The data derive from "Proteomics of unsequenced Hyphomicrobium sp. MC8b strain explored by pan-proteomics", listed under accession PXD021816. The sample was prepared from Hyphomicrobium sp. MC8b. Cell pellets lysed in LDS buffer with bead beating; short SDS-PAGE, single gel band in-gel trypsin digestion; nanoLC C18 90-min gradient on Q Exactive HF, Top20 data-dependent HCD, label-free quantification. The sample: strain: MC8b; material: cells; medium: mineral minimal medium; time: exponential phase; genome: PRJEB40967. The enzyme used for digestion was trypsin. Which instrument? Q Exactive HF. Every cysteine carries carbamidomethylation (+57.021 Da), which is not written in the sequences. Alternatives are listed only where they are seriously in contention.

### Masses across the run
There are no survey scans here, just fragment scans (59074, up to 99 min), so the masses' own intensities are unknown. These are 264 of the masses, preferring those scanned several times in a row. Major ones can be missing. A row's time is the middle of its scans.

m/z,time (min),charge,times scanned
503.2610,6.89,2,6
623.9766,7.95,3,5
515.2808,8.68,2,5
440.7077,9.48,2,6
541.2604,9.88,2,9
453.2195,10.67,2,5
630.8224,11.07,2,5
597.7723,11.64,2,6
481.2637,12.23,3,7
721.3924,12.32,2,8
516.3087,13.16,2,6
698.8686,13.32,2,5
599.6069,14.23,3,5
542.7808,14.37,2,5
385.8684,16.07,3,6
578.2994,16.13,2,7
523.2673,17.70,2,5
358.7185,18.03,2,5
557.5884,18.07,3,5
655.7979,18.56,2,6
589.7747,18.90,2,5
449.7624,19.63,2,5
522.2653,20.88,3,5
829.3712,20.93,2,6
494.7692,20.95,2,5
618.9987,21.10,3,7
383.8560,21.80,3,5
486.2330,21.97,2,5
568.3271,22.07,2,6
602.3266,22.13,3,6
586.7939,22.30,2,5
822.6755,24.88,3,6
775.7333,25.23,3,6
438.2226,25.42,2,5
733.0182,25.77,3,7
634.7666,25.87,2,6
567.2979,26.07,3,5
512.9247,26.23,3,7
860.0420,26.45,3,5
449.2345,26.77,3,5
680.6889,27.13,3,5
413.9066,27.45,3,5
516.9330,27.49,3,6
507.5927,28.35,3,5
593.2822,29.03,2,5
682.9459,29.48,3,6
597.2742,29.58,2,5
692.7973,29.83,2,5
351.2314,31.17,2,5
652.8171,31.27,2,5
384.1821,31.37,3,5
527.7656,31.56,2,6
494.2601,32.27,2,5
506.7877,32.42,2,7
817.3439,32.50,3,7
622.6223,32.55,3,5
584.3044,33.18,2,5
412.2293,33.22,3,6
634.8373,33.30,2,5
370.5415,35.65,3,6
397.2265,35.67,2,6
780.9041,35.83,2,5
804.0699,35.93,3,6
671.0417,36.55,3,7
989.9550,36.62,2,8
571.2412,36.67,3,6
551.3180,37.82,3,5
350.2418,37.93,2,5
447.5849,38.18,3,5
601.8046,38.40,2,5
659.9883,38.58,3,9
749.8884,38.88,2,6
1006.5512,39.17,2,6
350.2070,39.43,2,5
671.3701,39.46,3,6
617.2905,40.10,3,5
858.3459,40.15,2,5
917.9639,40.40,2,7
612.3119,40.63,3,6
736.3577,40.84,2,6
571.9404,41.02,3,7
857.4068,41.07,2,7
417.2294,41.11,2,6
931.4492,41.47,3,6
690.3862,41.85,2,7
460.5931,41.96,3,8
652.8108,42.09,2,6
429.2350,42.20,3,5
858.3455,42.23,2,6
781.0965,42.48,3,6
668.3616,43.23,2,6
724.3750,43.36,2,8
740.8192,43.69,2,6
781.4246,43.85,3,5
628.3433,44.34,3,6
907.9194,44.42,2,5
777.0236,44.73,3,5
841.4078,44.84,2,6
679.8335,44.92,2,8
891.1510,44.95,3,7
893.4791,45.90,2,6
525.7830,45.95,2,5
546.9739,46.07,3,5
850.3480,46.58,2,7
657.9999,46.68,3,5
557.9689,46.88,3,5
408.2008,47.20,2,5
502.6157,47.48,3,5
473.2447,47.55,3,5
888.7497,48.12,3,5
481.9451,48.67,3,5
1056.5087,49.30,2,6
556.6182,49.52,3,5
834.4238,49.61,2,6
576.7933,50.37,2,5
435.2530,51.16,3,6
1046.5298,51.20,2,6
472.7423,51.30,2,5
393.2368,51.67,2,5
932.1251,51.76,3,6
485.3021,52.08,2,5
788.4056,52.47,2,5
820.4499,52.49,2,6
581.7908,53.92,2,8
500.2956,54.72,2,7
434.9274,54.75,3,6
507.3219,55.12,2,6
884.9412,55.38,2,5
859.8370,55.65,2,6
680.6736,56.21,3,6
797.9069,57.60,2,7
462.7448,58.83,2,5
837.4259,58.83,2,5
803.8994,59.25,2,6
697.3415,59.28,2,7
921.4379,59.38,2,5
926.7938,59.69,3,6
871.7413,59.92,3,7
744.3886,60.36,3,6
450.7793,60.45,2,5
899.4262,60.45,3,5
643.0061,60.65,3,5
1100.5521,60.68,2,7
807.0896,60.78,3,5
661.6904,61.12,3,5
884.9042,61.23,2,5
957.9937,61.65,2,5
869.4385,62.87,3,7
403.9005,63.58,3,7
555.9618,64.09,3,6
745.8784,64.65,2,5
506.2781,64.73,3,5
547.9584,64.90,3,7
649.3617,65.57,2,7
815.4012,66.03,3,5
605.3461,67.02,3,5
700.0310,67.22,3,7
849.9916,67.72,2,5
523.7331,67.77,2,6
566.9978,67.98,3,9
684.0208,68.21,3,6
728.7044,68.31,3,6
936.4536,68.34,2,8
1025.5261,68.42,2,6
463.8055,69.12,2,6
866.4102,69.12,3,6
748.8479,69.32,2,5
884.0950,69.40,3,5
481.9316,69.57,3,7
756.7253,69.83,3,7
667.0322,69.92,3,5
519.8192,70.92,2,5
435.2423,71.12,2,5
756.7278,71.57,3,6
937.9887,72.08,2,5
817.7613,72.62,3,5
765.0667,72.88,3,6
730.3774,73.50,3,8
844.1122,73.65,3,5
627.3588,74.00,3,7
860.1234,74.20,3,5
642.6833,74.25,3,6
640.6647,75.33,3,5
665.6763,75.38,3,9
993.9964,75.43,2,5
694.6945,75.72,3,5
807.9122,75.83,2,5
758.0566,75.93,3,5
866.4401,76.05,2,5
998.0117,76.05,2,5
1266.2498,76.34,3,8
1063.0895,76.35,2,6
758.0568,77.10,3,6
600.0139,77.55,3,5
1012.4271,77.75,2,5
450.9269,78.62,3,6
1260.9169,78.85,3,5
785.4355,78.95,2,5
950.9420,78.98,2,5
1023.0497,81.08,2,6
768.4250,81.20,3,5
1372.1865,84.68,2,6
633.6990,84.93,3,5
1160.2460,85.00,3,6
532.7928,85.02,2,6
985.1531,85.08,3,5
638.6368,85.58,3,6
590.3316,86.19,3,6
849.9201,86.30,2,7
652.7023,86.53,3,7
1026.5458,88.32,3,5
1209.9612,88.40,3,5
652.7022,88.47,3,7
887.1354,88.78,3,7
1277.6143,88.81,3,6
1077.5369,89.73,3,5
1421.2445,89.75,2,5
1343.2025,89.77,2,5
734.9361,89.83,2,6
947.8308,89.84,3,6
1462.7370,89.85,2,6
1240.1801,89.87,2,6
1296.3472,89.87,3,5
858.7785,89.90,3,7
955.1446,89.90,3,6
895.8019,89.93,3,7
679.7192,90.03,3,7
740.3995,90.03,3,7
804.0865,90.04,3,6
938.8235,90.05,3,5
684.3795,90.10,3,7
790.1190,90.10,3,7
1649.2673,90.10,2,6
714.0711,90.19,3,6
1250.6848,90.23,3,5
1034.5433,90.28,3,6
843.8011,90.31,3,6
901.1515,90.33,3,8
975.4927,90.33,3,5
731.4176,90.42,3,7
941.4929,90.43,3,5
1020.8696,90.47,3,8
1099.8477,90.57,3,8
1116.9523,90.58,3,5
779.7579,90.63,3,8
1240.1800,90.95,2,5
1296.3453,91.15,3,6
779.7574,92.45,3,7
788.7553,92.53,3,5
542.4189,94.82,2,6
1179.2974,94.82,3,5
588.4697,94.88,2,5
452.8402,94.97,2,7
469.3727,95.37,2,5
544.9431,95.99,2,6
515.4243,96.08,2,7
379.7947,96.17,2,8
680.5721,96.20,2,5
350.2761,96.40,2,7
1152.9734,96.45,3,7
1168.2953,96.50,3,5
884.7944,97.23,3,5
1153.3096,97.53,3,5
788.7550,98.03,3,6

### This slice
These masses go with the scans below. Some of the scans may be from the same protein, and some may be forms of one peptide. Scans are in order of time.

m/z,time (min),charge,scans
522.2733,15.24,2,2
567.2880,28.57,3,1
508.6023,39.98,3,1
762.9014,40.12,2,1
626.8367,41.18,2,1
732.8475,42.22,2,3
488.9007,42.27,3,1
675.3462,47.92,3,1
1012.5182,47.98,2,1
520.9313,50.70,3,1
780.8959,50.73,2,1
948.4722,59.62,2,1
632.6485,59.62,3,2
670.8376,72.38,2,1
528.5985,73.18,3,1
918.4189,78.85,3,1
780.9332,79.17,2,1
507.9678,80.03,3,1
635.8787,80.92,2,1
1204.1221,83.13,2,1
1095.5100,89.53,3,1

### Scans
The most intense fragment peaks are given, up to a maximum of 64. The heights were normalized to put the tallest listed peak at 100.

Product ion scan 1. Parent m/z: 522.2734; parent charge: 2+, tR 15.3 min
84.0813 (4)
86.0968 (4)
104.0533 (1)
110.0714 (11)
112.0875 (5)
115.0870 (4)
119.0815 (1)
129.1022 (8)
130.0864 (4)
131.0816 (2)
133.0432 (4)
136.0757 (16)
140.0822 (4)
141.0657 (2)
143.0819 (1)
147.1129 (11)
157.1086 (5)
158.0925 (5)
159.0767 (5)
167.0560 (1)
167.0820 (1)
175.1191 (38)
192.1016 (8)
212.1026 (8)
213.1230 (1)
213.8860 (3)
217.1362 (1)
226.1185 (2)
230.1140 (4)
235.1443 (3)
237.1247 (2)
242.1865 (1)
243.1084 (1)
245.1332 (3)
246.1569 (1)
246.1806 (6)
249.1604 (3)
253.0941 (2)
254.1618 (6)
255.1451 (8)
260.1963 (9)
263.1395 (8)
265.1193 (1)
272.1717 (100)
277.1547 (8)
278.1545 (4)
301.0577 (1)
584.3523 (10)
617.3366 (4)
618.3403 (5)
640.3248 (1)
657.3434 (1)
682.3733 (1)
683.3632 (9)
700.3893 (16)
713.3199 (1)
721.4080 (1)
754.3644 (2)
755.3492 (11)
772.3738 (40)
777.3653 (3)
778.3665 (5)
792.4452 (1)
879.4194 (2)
Potential peptides:
1. RPQFQDPR	90%
Peak annotations: 272.1717 [y2], 772.3738 [b6], 175.1191 [y1], 755.3492 [b6-NH3], 255.1451 [y2-NH3], 254.1618 [b2], 112.0875 [imm. R-NH3], 157.1086 [y1-H2O], 158.0925 [y1-NH3], 754.3644 [b6-H2O], 226.1185 [internal-PQ], 657.3434 [b5], 640.3248 [b5-NH3]

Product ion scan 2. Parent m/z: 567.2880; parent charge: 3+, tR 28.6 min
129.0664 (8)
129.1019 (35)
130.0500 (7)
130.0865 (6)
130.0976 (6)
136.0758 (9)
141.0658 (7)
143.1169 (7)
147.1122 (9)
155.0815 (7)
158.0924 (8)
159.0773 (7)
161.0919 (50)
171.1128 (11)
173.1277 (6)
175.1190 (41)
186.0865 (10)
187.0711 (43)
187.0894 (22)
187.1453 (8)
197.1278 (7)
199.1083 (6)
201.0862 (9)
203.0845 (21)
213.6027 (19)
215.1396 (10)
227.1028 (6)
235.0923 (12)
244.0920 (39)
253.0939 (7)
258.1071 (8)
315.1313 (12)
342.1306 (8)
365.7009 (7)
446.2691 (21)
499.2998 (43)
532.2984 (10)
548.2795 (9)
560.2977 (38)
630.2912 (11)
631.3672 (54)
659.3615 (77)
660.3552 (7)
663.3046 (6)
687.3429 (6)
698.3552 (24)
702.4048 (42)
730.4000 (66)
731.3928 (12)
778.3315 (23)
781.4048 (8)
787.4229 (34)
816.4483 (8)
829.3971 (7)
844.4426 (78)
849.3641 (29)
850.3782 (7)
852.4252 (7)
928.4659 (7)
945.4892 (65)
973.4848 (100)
Potential peptides: unknown

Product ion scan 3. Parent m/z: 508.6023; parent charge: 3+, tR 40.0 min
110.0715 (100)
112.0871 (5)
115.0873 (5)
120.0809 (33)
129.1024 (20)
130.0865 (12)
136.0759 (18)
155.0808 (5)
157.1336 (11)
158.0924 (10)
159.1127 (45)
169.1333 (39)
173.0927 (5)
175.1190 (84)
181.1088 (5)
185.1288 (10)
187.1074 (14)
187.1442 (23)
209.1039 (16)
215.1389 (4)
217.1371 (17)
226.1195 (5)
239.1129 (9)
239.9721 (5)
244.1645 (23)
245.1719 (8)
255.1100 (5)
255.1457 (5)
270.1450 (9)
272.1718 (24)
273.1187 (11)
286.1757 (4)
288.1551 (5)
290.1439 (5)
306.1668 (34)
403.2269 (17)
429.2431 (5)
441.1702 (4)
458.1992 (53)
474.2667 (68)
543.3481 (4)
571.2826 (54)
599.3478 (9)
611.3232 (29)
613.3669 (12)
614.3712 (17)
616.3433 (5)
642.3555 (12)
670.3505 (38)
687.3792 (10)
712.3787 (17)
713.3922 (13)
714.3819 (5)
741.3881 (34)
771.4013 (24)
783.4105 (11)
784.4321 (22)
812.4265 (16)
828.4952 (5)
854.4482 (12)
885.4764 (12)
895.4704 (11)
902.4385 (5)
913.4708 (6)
Potential peptides:
1. DRADLVAATHALDR	99%
Peak annotations: 110.0715 [imm. H], 175.1190 [y1], 474.2667 [y4], 571.2826 [b5], 458.1992 [b4], 670.3505 [b6], 741.3881 [b7], 306.1668 [y5^2], 611.3232 [y5], 784.4321 [a8], 403.2269 [y3], 712.3787 [y6], 812.4265 [b8], 209.1039 [internal-HA], 713.3922 [a7], 854.4482 [y8], 885.4764 [a9], 642.3555 [a6], 895.4704 [b9-H2O], 783.4105 [y7], 157.1336 [internal-AL-CO], 273.1187 [y2-NH3], 158.0924 [y1-NH3], 185.1288 [internal-AL], 239.1129 [internal-TH], 913.4708 [b9], 155.0808 [internal-AT-H2O], 112.0871 [imm. R-NH3], 255.1100 [b2-NH3], 181.1088 [internal-HA-CO], 173.0927 [internal-AT], 290.1439 [y2], 441.1702 [b4-NH3]
Looks chimeric with: LMGDVVEPR (2+), giving 272.1718 [y2], 599.3478 [y5], 714.3819 [y6], 771.4013 [y7], 902.4385 [y8]

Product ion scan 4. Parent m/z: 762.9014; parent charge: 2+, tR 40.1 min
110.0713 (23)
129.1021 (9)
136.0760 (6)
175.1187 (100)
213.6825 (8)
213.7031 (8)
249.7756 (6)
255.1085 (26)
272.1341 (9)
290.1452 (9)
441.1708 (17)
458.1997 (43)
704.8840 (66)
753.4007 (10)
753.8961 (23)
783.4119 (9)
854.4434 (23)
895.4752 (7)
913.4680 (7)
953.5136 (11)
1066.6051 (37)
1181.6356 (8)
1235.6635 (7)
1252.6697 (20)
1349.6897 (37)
Potential peptides:
1. DRADLVAATHALDR at M+1	99%
Peak annotations: 175.1187 [y1], 704.8840 [y13^2], 458.1997 [b4], 1066.6051 [y10], 1349.6897 [b13], 255.1085 [b2-NH3], 110.0713 [imm. H], 854.4434 [y8], 753.8961 [parent-NH3^2], 1252.6697 [y12], 441.1708 [b4-NH3], 953.5136 [y9], 753.4007 [parent-H2O^2], 272.1341 [b2], 783.4119 [y7], 290.1452 [y2], 1181.6356 [y11], 895.4752 [b9-H2O], 913.4680 [b9]

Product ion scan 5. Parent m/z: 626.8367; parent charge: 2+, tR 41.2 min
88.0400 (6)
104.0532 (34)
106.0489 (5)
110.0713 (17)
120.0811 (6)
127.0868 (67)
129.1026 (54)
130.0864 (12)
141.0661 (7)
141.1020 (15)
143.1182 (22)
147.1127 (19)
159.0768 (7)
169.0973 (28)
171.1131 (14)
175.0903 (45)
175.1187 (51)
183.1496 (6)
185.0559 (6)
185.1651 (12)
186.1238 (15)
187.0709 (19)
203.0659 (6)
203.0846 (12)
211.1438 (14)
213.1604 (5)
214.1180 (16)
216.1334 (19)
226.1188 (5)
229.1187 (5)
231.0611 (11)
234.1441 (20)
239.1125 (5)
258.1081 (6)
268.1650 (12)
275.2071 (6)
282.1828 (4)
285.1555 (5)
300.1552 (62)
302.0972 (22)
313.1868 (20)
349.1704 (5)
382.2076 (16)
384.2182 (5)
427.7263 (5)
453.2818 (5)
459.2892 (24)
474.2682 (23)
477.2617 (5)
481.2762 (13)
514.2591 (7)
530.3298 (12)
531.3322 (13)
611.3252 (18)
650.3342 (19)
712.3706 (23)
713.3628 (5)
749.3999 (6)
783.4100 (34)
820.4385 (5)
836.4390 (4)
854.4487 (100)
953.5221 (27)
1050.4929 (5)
Against scan 3, the neutral mass is about 271.13 Da lighter. Shared peaks include scan 3's y1, y4, y5, y6, y7 and y8. Shifted by that mass: scan 3's b4 to 187.0709 (b2 here), b5 to 300.1552 (b3 here).
Potential peptides:
1. ADLVAATHALDR	99%
Peak annotations: 854.4487 [y8], 300.1552 [b3], 175.1187 [y1], 783.4100 [y7], 953.5221 [y9], 712.3706 [y6], 474.2682 [y4], 187.0709 [b2], 611.3252 [y5], 110.0713 [imm. H], 159.0768 [a2], 88.0400 [imm. D], 477.2617 [y9^2], 427.7263 [y8^2], 836.4390 [y8-H2O]

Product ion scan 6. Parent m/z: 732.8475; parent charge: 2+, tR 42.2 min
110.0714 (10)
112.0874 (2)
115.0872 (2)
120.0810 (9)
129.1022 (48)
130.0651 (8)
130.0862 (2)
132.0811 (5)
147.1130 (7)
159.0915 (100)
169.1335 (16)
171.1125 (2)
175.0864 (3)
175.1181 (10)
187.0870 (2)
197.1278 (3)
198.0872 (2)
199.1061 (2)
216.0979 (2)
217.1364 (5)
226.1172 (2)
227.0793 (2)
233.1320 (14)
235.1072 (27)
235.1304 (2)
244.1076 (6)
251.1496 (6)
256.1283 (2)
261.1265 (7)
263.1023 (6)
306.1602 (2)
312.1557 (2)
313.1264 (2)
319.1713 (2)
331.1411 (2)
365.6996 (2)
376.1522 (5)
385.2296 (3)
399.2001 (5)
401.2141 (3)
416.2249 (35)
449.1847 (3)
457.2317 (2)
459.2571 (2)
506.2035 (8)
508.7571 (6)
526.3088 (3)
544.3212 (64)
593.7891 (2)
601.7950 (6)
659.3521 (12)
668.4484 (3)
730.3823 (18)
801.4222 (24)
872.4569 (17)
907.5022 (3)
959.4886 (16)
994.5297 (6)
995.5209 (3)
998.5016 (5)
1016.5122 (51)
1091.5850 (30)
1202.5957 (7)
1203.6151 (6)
Potential peptides:
1. DFWGSAAADKPGSR	99%
Peak annotations: 159.0915 [imm. W], 544.3212 [y5], 1016.5122 [y11], 416.2249 [y4], 235.1072 [a2], 801.4222 [y8], 730.3823 [y7], 872.4569 [y9], 959.4886 [y10], 659.3521 [y6], 175.1181 [y1], 120.0810 [imm. F], 506.2035 [b4], 1202.5957 [y12], 508.7571 [y11^2], 244.1076 [internal-WG], 263.1023 [b2], 601.7950 [y12^2], 399.2001 [y4-NH3], 998.5016 [y11-H2O], 449.1847 [b3], 526.3088 [y5-H2O], 401.2141 [y8^2], 112.0874 [imm. R-NH3], 331.1411 [internal-WGS], 198.0872 [internal-GSA-H2O], 319.1713 [y3], 365.6996 [y7^2], 216.0979 [internal-GSA]

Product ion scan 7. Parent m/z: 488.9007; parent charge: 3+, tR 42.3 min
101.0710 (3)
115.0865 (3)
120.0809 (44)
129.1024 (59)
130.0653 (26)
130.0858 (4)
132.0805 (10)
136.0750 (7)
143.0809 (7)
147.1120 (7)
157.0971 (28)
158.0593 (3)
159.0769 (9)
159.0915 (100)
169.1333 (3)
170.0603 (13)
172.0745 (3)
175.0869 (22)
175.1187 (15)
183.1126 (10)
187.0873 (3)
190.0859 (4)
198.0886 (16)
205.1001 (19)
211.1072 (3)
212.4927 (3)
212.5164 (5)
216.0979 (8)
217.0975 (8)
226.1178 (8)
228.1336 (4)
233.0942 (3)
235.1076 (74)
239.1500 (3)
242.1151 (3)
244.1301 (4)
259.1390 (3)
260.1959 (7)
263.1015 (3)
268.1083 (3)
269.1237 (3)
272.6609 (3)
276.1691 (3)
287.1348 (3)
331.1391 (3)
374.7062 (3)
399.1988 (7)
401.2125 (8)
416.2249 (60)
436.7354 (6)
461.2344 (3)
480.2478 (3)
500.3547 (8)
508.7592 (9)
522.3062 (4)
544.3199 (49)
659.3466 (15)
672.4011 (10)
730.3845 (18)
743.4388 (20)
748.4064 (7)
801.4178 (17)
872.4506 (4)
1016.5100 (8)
Same neutral mass as scan 6, in a different charge state and at about the same time. The peaks in common include scan 6's y5, y6, y7, y8, y8^2, y9, y11 and y11^2.
Potential peptides:
1. DFWGSAAADKPGSR	99%
Peak annotations: 159.0915 [imm. W], 235.1076 [a2], 416.2249 [y4], 544.3199 [y5], 120.0809 [imm. F], 730.3845 [y7], 801.4178 [y8], 198.0886 [internal-GSA-H2O], 175.1187 [y1], 659.3466 [y6], 159.0769 [internal-SA], 508.7592 [y11^2], 216.0979 [internal-GSA], 401.2125 [y8^2], 1016.5100 [y11], 399.1988 [y4-NH3], 143.0809 [internal-AA], 436.7354 [y9^2], 872.4506 [y9], 244.1301 [internal-DK], 115.0865 [internal-AA-CO], 287.1348 [internal-GSAA], 263.1015 [b2], 331.1391 [internal-WGS], 272.6609 [y5^2], 242.1151 [internal-PGS], 480.2478 [y10^2]

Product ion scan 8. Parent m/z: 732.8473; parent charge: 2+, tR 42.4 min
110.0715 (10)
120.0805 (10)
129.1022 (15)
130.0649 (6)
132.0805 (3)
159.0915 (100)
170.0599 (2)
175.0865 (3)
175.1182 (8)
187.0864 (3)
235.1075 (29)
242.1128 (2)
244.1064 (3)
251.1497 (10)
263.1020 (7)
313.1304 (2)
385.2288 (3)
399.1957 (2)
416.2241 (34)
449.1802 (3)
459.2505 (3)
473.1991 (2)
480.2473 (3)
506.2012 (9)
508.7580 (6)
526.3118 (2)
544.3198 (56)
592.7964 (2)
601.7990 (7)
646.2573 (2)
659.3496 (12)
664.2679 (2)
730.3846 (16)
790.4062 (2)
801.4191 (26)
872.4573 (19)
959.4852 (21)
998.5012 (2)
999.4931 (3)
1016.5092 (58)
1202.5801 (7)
The same neutral mass as scan 7, at another charge and at about the same time. Shared peaks include that scan's y5, y6, y7, y8, y9, y10^2, y11 and y11^2.
Potential peptides:
1. DFWGSAAADKPGSR	99%
Peak annotations: 159.0915 [imm. W], 1016.5092 [y11], 544.3198 [y5], 416.2241 [y4], 235.1075 [a2], 801.4191 [y8], 959.4852 [y10], 872.4573 [y9], 730.3846 [y7], 659.3496 [y6], 120.0805 [imm. F], 506.2012 [b4], 175.1182 [y1], 1202.5801 [y12], 601.7990 [y12^2], 263.1020 [b2], 508.7580 [y11^2], 449.1802 [b3], 480.2473 [y10^2], 244.1064 [internal-WG], 998.5012 [y11-H2O], 526.3118 [y5-H2O], 592.7964 [y12-H2O^2], 242.1128 [internal-PGS], 646.2573 [b6-H2O], 399.1957 [y4-NH3], 664.2679 [b6]

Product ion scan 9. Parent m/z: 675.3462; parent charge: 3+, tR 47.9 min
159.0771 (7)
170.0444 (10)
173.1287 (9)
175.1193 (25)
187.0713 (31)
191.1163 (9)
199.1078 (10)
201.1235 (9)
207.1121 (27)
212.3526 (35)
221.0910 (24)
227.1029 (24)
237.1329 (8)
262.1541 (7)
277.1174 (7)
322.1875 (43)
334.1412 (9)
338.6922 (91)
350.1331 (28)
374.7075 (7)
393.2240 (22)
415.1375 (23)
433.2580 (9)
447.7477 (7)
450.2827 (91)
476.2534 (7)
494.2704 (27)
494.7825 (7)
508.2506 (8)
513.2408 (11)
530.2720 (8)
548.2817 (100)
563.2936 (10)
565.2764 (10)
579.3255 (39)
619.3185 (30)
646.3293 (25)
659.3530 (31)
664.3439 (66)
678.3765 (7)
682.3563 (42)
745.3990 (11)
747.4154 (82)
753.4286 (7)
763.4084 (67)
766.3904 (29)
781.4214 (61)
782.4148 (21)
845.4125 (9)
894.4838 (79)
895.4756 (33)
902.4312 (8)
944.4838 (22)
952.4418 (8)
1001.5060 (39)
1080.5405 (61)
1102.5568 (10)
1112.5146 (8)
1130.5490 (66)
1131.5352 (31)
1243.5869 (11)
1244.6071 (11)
Potential peptides:
1. VGVHTSTVYGEFAPEFRK	99%
Peak annotations: 338.6922 [y5^2], 450.2827 [y3], 747.4154 [y6], 894.4838 [y7], 763.4084 [b8-H2O], 664.3439 [b7-H2O], 1130.5490 [b11], 1080.5405 [y9], 781.4214 [b8], 682.3563 [b7], 579.3255 [y4], 1001.5060 [b10], 187.0713 [internal-GE], 659.3530 [y5-NH3], 350.1331 [internal-YGE], 494.2704 [b5], 227.1029 [internal-PE], 221.0910 [internal-YG], 393.2240 [b4], 944.4838 [b9], 199.1078 [internal-PE-CO], 1102.5568 [a11], 563.2936 [b6-H2O], 201.1235 [internal-TV], 334.1412 [internal-GEF], 433.2580 [y3-NH3], 173.1287 [internal-TV-CO], 530.2720 [internal-PEFR], 237.1329 [internal-VH], 753.4286 [a8], 159.0771 [internal-GE-CO], 277.1174 [internal-EF], 447.7477 [y7^2]

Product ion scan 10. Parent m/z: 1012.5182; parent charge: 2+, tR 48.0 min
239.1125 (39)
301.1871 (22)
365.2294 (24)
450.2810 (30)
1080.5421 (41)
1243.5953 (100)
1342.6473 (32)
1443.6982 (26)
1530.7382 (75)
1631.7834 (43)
Potential peptides:
1. VGVHTSTVYGEFAPEFRK	90%
Peak annotations: 1243.5953 [y10], 1530.7382 [y13], 1631.7834 [y14], 1080.5421 [y9], 239.1125 [internal-HT], 1342.6473 [y11], 450.2810 [y3], 1443.6982 [y12]

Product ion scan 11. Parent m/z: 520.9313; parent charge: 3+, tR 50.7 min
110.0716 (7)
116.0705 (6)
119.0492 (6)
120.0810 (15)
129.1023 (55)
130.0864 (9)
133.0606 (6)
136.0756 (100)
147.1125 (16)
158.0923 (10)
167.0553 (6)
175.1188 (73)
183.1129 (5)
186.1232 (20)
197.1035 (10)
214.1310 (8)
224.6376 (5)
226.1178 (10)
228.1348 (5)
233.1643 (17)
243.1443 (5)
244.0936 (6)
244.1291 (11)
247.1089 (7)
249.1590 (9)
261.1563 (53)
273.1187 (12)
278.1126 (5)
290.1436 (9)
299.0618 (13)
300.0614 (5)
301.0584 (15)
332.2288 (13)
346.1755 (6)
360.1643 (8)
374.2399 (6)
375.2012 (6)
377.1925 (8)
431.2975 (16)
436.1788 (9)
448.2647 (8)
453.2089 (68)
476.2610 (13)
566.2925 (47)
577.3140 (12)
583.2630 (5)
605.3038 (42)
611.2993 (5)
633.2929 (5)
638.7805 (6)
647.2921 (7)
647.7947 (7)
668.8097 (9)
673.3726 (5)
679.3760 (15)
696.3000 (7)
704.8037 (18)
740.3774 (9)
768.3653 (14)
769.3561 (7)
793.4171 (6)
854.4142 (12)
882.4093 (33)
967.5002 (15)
Potential peptides:
1. GRYVEYNLLYDR	99%
Peak annotations: 136.0756 [imm. Y], 175.1188 [y1], 453.2089 [y3], 566.2925 [y4], 605.3038 [b5], 882.4093 [b7], 679.3760 [y5], 768.3653 [b6], 476.2610 [b4], 273.1187 [y2-NH3], 854.4142 [a7], 197.1035 [b2-NH3], 158.0923 [y1-NH3], 436.1788 [y3-NH3], 290.1436 [y2], 448.2647 [a4], 360.1643 [b3-NH3], 214.1310 [b2], 377.1925 [b3], 793.4171 [y6], 278.1126 [internal-YN], 228.1348 [internal-NL]

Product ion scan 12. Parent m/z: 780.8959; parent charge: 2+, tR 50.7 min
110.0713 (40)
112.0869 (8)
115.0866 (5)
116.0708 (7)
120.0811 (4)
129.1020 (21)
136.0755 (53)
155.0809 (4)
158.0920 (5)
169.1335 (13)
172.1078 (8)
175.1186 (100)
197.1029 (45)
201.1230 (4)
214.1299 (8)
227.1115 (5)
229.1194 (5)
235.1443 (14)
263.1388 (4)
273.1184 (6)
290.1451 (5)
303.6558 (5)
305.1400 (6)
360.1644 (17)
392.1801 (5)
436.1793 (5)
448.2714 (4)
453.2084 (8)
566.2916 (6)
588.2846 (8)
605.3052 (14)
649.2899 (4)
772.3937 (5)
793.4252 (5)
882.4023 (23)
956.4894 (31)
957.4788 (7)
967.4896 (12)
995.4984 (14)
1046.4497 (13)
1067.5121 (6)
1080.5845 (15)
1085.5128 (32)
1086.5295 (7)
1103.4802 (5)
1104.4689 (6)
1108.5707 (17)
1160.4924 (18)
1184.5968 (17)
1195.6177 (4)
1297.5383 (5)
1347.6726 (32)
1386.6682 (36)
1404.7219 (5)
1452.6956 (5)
The same neutral mass as scan 11, in a different charge state and at about the same time. The peaks in common include scan 11's b2, b5, b7, y1, y2, y3, y4 and y6.
Potential peptides:
1. GRYVEYNLLYDR	99%
Peak annotations: 175.1186 [y1], 136.0755 [imm. Y], 197.1029 [b2-NH3], 1386.6682 [b11], 1347.6726 [y10], 1085.5128 [y8], 956.4894 [y7], 882.4023 [b7], 360.1644 [b3-NH3], 1184.5968 [y9], 1108.5707 [b9], 1080.5845 [a9], 235.1443 [internal-YV-CO], 995.4984 [b8], 605.3052 [b5], 112.0869 [imm. R-NH3], 453.2084 [y3], 214.1299 [b2], 588.2846 [b5-NH3], 566.2916 [y4], 273.1184 [y2-NH3], 1067.5121 [y8-H2O], 229.1194 [internal-VE], 793.4252 [y6], 158.0920 [y1-NH3], 392.1801 [internal-YVE], 436.1793 [y3-NH3], 290.1451 [y2], 263.1388 [internal-YV], 201.1230 [internal-VE-CO]

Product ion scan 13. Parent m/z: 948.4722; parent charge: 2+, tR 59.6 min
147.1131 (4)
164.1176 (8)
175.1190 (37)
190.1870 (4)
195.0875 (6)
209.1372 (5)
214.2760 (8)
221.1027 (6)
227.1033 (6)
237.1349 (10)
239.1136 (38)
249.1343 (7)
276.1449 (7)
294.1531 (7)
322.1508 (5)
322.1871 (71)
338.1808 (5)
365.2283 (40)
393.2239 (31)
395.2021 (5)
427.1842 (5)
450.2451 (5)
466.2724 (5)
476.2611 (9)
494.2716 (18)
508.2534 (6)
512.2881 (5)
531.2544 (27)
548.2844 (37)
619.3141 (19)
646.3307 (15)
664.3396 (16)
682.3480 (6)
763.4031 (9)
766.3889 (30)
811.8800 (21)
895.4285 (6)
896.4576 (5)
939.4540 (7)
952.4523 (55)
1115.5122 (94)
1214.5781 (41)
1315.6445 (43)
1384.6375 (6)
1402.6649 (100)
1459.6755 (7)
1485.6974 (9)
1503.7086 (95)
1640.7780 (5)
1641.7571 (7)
Against scan 9, this peptide measures about 128.09 Da lighter. Shared peaks include scan 9's b4, b5 and b7. Shifted by that mass: that scan's y3 to 322.1871 (y2 here), y6 to 619.3141 (y5 here), y7 to 766.3889 (y6 here), y9 to 952.4523 (y8 here).
Potential peptides:
1. VGVHTSTVYGEFAPEFR	99%
Peak annotations: 1402.6649 [y12], 1503.7086 [y13], 1115.5122 [y9], 322.1871 [y2], 952.4523 [y8], 1315.6445 [y11], 1214.5781 [y10], 365.2283 [a4], 239.1136 [internal-HT], 175.1190 [y1], 548.2844 [y4], 393.2239 [b4], 766.3889 [y6], 531.2544 [y4-NH3], 811.8800 [y14-H2O^2], 619.3141 [y5], 494.2716 [b5], 664.3396 [b7-H2O], 237.1349 [internal-VH], 476.2611 [b5-H2O], 763.4031 [b8-H2O], 1485.6974 [y13-H2O], 939.4540 [parent-H2O^2], 294.1531 [internal-GVH], 682.3480 [b7], 1384.6375 [y12-H2O], 895.4285 [y7], 221.1027 [internal-HT-H2O], 227.1033 [internal-PE], 395.2021 [internal-GVHT], 338.1808 [internal-VHT], 1640.7780 [y14]

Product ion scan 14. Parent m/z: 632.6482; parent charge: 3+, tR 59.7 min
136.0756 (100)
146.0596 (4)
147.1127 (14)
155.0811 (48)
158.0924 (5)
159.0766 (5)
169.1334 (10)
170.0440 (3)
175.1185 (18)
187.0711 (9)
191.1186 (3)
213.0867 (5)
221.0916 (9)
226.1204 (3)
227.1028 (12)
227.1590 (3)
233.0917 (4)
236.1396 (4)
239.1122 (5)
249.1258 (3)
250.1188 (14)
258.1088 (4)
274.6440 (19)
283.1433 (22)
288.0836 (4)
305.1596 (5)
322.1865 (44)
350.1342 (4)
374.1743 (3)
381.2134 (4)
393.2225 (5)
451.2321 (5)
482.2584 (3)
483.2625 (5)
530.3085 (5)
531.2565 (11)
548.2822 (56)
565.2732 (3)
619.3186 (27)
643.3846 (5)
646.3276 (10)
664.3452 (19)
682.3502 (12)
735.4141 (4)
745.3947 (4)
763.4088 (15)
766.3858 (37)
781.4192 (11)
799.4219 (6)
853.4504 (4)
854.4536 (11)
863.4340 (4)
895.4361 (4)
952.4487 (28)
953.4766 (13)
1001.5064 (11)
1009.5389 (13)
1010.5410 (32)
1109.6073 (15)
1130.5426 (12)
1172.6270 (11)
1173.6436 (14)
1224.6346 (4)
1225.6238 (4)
The same neutral mass as scan 13, at another charge and at about the same time. Recurring here: scan 13's b7, y1, y2, y4, y5, y6, y7 and y8.
Potential peptides:
1. VGVHTSTVYGEFAPEFR	99%
Peak annotations: 136.0756 [imm. Y], 548.2822 [y4], 322.1865 [y2], 766.3858 [y6], 952.4487 [y8], 619.3186 [y5], 664.3452 [b7-H2O], 274.6440 [y4^2], 175.1185 [y1], 763.4088 [b8-H2O], 682.3502 [b7], 227.1028 [internal-PE], 1130.5426 [b11], 531.2565 [y4-NH3], 781.4192 [b8], 1001.5064 [b10], 221.0916 [internal-YG], 187.0711 [internal-GE], 158.0924 [y1-NH3], 159.0766 [internal-GE-CO], 305.1596 [y2-NH3], 393.2225 [b4], 239.1122 [internal-HT], 451.2321 [y3], 895.4361 [y7], 350.1342 [internal-YGE], 226.1204 [y3^2]

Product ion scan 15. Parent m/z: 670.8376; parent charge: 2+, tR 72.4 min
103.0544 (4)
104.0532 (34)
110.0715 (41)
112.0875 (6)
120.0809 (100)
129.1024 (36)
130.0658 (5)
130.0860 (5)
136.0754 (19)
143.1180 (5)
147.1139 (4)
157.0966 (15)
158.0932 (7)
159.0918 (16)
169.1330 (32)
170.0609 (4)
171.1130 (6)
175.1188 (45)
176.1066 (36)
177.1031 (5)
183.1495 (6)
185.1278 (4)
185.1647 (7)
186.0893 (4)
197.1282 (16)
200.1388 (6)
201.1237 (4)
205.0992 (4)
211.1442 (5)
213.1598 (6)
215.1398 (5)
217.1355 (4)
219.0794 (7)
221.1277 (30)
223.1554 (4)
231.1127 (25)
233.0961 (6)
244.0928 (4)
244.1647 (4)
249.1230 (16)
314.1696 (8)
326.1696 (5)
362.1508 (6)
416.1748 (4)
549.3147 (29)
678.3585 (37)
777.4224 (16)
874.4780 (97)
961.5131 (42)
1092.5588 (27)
Potential peptides: none found

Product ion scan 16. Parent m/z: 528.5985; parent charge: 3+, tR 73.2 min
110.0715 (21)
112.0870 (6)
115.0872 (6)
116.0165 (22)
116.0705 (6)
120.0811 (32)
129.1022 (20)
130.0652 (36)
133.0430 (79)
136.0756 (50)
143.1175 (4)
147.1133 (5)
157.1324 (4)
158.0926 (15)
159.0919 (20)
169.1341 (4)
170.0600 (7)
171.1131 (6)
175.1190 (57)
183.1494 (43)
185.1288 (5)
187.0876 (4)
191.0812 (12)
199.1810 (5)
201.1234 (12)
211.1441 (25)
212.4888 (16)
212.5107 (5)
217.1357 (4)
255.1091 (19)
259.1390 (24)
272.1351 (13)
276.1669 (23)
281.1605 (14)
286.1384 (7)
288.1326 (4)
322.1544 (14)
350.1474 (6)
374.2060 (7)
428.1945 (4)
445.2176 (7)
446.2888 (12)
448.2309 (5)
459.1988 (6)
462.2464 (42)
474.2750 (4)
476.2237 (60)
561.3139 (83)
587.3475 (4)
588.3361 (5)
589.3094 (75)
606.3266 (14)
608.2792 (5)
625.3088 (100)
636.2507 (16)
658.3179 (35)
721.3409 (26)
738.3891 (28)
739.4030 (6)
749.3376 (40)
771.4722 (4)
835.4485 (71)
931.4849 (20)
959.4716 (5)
Potential peptides:
1. DRFGICPLYWTR	99%
Peak annotations: 625.3088 [y4], 561.3139 [a5], 133.0430 [imm. C(cam)], 589.3094 [b5], 835.4485 [y6], 476.2237 [b4], 175.1190 [y1], 136.0756 [imm. Y], 183.1494 [internal-PL-CO], 462.2464 [y3], 749.3376 [b6], 120.0811 [imm. F], 738.3891 [y5], 721.3409 [a6], 211.1441 [internal-PL], 259.1390 [y2-NH3], 276.1669 [y2], 159.0919 [imm. W], 931.4849 [a8], 255.1091 [b2-NH3], 158.0926 [y1-NH3], 322.1544 [internal-YW-CO], 272.1351 [b2], 374.2060 [internal-PLY], 445.2176 [y3-NH3], 171.1131 [internal-GI], 112.0870 [imm. R-NH3], 459.1988 [b4-NH3], 350.1474 [internal-YW], 448.2309 [a4], 608.2792 [y4-NH3], 959.4716 [b8], 428.1945 [internal-GICP], 288.1326 [internal-WT], 143.1175 [internal-GI-CO]

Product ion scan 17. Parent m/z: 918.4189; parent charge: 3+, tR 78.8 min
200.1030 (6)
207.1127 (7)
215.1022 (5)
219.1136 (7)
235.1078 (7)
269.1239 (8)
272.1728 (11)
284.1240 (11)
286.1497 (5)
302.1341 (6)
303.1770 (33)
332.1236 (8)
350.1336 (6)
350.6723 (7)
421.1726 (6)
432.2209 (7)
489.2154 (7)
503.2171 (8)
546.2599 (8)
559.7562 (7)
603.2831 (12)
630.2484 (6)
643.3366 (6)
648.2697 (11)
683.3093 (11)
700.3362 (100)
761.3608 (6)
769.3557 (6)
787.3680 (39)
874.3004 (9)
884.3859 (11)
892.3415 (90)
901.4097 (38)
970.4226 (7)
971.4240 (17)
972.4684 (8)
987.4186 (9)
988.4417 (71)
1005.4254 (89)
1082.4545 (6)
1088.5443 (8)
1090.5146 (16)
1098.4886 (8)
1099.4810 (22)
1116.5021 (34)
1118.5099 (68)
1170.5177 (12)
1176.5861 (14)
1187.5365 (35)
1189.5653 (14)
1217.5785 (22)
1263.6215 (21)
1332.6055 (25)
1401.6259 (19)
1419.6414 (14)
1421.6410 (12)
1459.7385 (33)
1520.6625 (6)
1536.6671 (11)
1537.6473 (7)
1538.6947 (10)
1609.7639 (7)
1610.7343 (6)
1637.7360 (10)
Potential peptides:
1. EDSRDFDIIVDNFAQSNSPGNEQR	90%
Peak annotations: 700.3362 [y6], 988.4417 [y9], 787.3680 [y7], 901.4097 [y8], 1187.5365 [y11], 1116.5021 [y10], 303.1770 [y2], 1099.4810 [y10-NH3], 1401.6259 [b12-H2O], 971.4240 [y9-NH3], 1419.6414 [b12], 1170.5177 [y11-NH3], 603.2831 [y5], 683.3093 [y6-NH3], 884.3859 [y8-NH3], 1637.7360 [b14], 1098.4886 [y10-H2O], 546.2599 [y4], 269.1239 [internal-PGN], 432.2209 [y3], 350.6723 [y6^2], 219.1136 [internal-FA], 200.1030 [internal-AQ], 769.3557 [y7-H2O], 286.1497 [y2-NH3], 215.1022 [internal-VD]

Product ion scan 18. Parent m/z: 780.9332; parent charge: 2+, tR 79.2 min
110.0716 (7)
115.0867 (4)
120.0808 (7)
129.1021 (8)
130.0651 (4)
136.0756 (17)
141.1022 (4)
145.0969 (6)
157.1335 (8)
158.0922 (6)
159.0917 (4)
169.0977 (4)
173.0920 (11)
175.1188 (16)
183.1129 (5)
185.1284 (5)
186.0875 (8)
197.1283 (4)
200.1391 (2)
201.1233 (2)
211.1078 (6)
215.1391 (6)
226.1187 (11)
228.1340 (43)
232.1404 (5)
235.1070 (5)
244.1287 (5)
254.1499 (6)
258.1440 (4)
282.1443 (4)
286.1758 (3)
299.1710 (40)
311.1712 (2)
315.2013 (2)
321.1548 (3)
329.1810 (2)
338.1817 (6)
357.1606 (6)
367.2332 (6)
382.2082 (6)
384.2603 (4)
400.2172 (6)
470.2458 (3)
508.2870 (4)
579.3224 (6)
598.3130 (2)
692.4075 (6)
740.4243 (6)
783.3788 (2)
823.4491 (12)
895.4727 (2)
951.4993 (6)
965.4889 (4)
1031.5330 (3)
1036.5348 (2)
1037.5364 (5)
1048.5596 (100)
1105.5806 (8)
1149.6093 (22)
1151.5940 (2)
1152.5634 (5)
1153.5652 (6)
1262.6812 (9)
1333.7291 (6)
Potential peptides:
1. LNALTPEQLAGIYR at M+2	95%
Peak annotations: 228.1340 [b2], 299.1710 [b3], 136.0756 [imm. Y], 175.1188 [y1], 338.1817 [y2], 579.3224 [y5], 692.4075 [y6], 400.2172 [internal-NALT], 211.1078 [b2-NH3], 158.0922 [y1-NH3], 282.1443 [b3-NH3], 508.2870 [y4], 321.1548 [y2-NH3], 286.1758 [internal-ALT], 200.1391 [a2]

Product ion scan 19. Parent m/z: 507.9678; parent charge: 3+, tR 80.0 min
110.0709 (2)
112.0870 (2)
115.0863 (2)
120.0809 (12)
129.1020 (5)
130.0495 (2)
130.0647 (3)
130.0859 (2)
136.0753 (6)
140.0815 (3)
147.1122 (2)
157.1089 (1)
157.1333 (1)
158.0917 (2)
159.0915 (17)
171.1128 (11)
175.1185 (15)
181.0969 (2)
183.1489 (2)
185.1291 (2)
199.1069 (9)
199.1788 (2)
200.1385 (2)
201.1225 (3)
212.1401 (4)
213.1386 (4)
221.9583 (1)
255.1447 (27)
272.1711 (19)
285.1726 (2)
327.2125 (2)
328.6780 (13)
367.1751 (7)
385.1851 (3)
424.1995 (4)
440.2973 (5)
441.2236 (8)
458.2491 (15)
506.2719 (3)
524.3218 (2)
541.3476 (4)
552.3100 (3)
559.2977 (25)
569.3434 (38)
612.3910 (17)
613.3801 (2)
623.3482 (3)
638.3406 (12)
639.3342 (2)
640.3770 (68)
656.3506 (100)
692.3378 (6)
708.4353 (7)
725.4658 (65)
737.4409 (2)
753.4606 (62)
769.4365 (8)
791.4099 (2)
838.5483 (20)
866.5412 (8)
Potential peptides: unidentified

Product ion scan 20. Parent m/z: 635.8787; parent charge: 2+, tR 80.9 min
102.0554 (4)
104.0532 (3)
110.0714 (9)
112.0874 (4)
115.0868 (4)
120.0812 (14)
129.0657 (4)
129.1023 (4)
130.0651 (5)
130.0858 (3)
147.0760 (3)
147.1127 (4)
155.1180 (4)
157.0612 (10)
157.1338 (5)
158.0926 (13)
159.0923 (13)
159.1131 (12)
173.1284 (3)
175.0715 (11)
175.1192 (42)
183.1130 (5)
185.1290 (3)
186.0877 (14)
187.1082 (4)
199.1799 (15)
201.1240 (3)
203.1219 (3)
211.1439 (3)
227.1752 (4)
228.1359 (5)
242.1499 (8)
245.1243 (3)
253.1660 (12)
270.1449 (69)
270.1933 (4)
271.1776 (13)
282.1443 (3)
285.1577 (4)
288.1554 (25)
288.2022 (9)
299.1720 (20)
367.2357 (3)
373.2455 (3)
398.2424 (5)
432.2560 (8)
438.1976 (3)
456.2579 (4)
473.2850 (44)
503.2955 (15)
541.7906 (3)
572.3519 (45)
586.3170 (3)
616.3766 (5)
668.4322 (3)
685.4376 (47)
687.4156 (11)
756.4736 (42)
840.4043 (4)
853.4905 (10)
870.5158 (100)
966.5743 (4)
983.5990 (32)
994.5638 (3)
Potential peptides:
1. SSLINALVGQLR	99%
Peak annotations: 870.5158 [y8], 270.1449 [b3-H2O], 685.4376 [y6], 572.3519 [y5], 473.2850 [y4], 756.4736 [y7], 175.1192 [y1], 983.5990 [y9], 288.1554 [b3], 299.1720 [internal-INA], 199.1799 [internal-LI-CO], 186.0877 [internal-NA], 158.0926 [y1-NH3], 271.1776 [y2-NH3], 175.0715 [b2], 157.0612 [b2-H2O], 853.4905 [y8-NH3], 288.2022 [y2], 242.1499 [internal-QL], 228.1359 [internal-IN], 398.2424 [internal-NALV], 157.1338 [internal-AL-CO], 183.1130 [internal-SL-H2O], 227.1752 [internal-LI], 966.5743 [y9-NH3], 112.0874 [imm. R-NH3], 270.1933 [y2-H2O], 285.1577 [internal-VGQ], 456.2579 [y4-NH3], 147.0760 [a2], 173.1284 [internal-SL-CO], 201.1240 [internal-SL], 586.3170 [b6], 185.1290 [internal-AL]

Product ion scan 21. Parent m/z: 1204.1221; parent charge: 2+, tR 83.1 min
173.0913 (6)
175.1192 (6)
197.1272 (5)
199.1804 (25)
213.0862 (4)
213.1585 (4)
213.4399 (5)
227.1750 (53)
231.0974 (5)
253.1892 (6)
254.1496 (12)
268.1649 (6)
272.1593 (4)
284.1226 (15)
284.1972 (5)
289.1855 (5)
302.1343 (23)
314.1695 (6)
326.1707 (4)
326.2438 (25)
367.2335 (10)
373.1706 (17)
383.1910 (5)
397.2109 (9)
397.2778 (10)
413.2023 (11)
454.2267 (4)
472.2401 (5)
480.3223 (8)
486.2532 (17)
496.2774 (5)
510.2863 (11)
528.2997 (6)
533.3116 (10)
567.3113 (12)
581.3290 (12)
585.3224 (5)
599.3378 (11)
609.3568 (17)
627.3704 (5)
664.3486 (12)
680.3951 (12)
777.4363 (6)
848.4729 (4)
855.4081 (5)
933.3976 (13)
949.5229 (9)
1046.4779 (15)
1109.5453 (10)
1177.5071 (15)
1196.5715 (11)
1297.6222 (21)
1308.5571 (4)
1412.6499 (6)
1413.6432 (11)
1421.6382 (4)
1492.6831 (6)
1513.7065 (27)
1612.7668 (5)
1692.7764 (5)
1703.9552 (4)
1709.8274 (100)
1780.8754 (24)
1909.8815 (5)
Potential peptides:
1. LLVATEAPVTDTSCTALM[Dioxidation]LLAGK	35%
Peak annotations: 1709.8274 [y16], 227.1750 [b2], 1513.7065 [y14], 199.1804 [a2], 326.2438 [b3], 1780.8754 [y17], 302.1343 [internal-ATE], 1297.6222 [y12], 609.3568 [b6-H2O], 373.1706 [internal-ATEA], 284.1226 [internal-ATE-H2O], 254.1496 [internal-VAT-H2O], 680.3951 [b7-H2O], 413.2023 [internal-PVTD], 1196.5715 [y11], 1109.5453 [y10], 397.2778 [b4], 949.5229 [y9], 480.3223 [b5-H2O], 268.1649 [internal-APV], 777.4363 [b8-H2O], 173.0913 [internal-AT], 1412.6499 [y13], 627.3704 [b6], 1909.8815 [y18], 1612.7668 [y15], 231.0974 [internal-TE], 1692.7764 [y16-NH3], 855.4081 [y16^2], 197.1272 [internal-PV], 272.1593 [internal-VAT], 213.1585 [internal-LV], 213.0862 [internal-TE-H2O], 848.4729 [y8]

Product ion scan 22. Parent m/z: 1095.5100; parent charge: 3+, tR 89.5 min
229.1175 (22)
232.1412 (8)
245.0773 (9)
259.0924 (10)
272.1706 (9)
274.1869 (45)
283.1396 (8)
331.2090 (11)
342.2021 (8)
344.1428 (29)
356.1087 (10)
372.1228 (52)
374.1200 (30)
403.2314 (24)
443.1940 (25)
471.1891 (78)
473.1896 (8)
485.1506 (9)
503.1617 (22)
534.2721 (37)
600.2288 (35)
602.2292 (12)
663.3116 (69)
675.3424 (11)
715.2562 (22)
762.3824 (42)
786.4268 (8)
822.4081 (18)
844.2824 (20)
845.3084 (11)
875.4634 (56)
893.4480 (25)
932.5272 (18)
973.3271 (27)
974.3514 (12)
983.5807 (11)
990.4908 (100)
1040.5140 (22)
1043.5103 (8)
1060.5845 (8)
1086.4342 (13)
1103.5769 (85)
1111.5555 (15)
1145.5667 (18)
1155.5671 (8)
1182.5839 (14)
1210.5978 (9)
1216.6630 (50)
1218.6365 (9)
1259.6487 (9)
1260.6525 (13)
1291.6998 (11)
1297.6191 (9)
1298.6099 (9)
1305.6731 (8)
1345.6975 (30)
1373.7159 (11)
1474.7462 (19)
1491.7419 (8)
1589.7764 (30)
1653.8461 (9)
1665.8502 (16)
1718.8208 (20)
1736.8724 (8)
Potential peptides:
1. GVGGIFYDYLTPSDAEGGWDAAFAFTQDVGR at M+2	90%
Peak annotations: 893.4480 [y8], 1040.5140 [y9], 822.4081 [y7], 1111.5555 [y10], 1182.5839 [y11], 675.3424 [y6], 331.2090 [y3], 1297.6191 [y12], 232.1412 [y2]

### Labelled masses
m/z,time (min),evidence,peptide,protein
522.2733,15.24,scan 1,RPQFQDPR,Family 5 extracellular solute-binding protein (N0BGA0)
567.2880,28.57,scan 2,unassigned,-
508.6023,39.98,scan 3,DRADLVAATHALDR,Family 5 extracellular solute-binding protein (N0BGA0)
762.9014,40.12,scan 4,DRADLVAATHALDR at M+1,Family 5 extracellular solute-binding protein (N0BGA0)
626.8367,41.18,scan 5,ADLVAATHALDR,Family 5 extracellular solute-binding protein (N0BGA0)
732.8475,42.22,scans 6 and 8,DFWGSAAADKPGSR,Family 5 extracellular solute-binding protein (N0BGA0)
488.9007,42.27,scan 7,DFWGSAAADKPGSR,Family 5 extracellular solute-binding protein (N0BGA0)
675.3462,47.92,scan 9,VGVHTSTVYGEFAPEFRK,hemF
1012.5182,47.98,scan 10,VGVHTSTVYGEFAPEFRK,hemF
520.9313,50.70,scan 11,GRYVEYNLLYDR,hemF
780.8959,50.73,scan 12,GRYVEYNLLYDR,hemF
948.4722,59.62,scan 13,VGVHTSTVYGEFAPEFR,hemF
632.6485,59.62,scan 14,VGVHTSTVYGEFAPEFR,hemF
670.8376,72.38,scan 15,unassigned,-
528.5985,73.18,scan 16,DRFGICPLYWTR,asparagine synthase (glutamine-hydrolyzing) (N0B5W1)
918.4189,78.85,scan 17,EDSRDFDIIVDNFAQSNSPGNEQR,Family 5 extracellular solute-binding protein (N0BGA0)
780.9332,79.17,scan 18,LNALTPEQLAGIYR at M+2,Soluble lytic murein transglycosylase (A0A1I7NRW8)
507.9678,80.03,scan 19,unassigned,-
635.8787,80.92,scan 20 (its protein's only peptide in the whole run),SSLINALVGQLR,engB (rests on one peptide)
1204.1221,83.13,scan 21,LLVATEAPVTDTSCTALM[Dioxidation]LLAGK (only a guess),"asparagine synthase (glutamine-hydrolyzing) (N0B5W1), if the peptide is right"
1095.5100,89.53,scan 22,GVGGIFYDYLTPSDAEGGWDAAFAFTQDVGR at M+2,hemF

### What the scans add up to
- Scans 1, 3, 4, 5, 6, 7, 8 and 17: 5 peptides of Family 5 extracellular solute-binding protein (HYPDE_37418, N0BGA0, Hyphomicrobium denitrificans). These scans cover residues 332-339, 515-552 and 574-587 of its 645 residues.
- Scans 9, 10, 11, 12, 13, 14 and 22: 4 peptides of Oxygen-dependent coproporphyrinogen-III oxidase (hemF, A0A1I7MYA0, Hyphomicrobium facile). These scans cover residues 82-99, 204-234 and 265-276 of its 302 residues.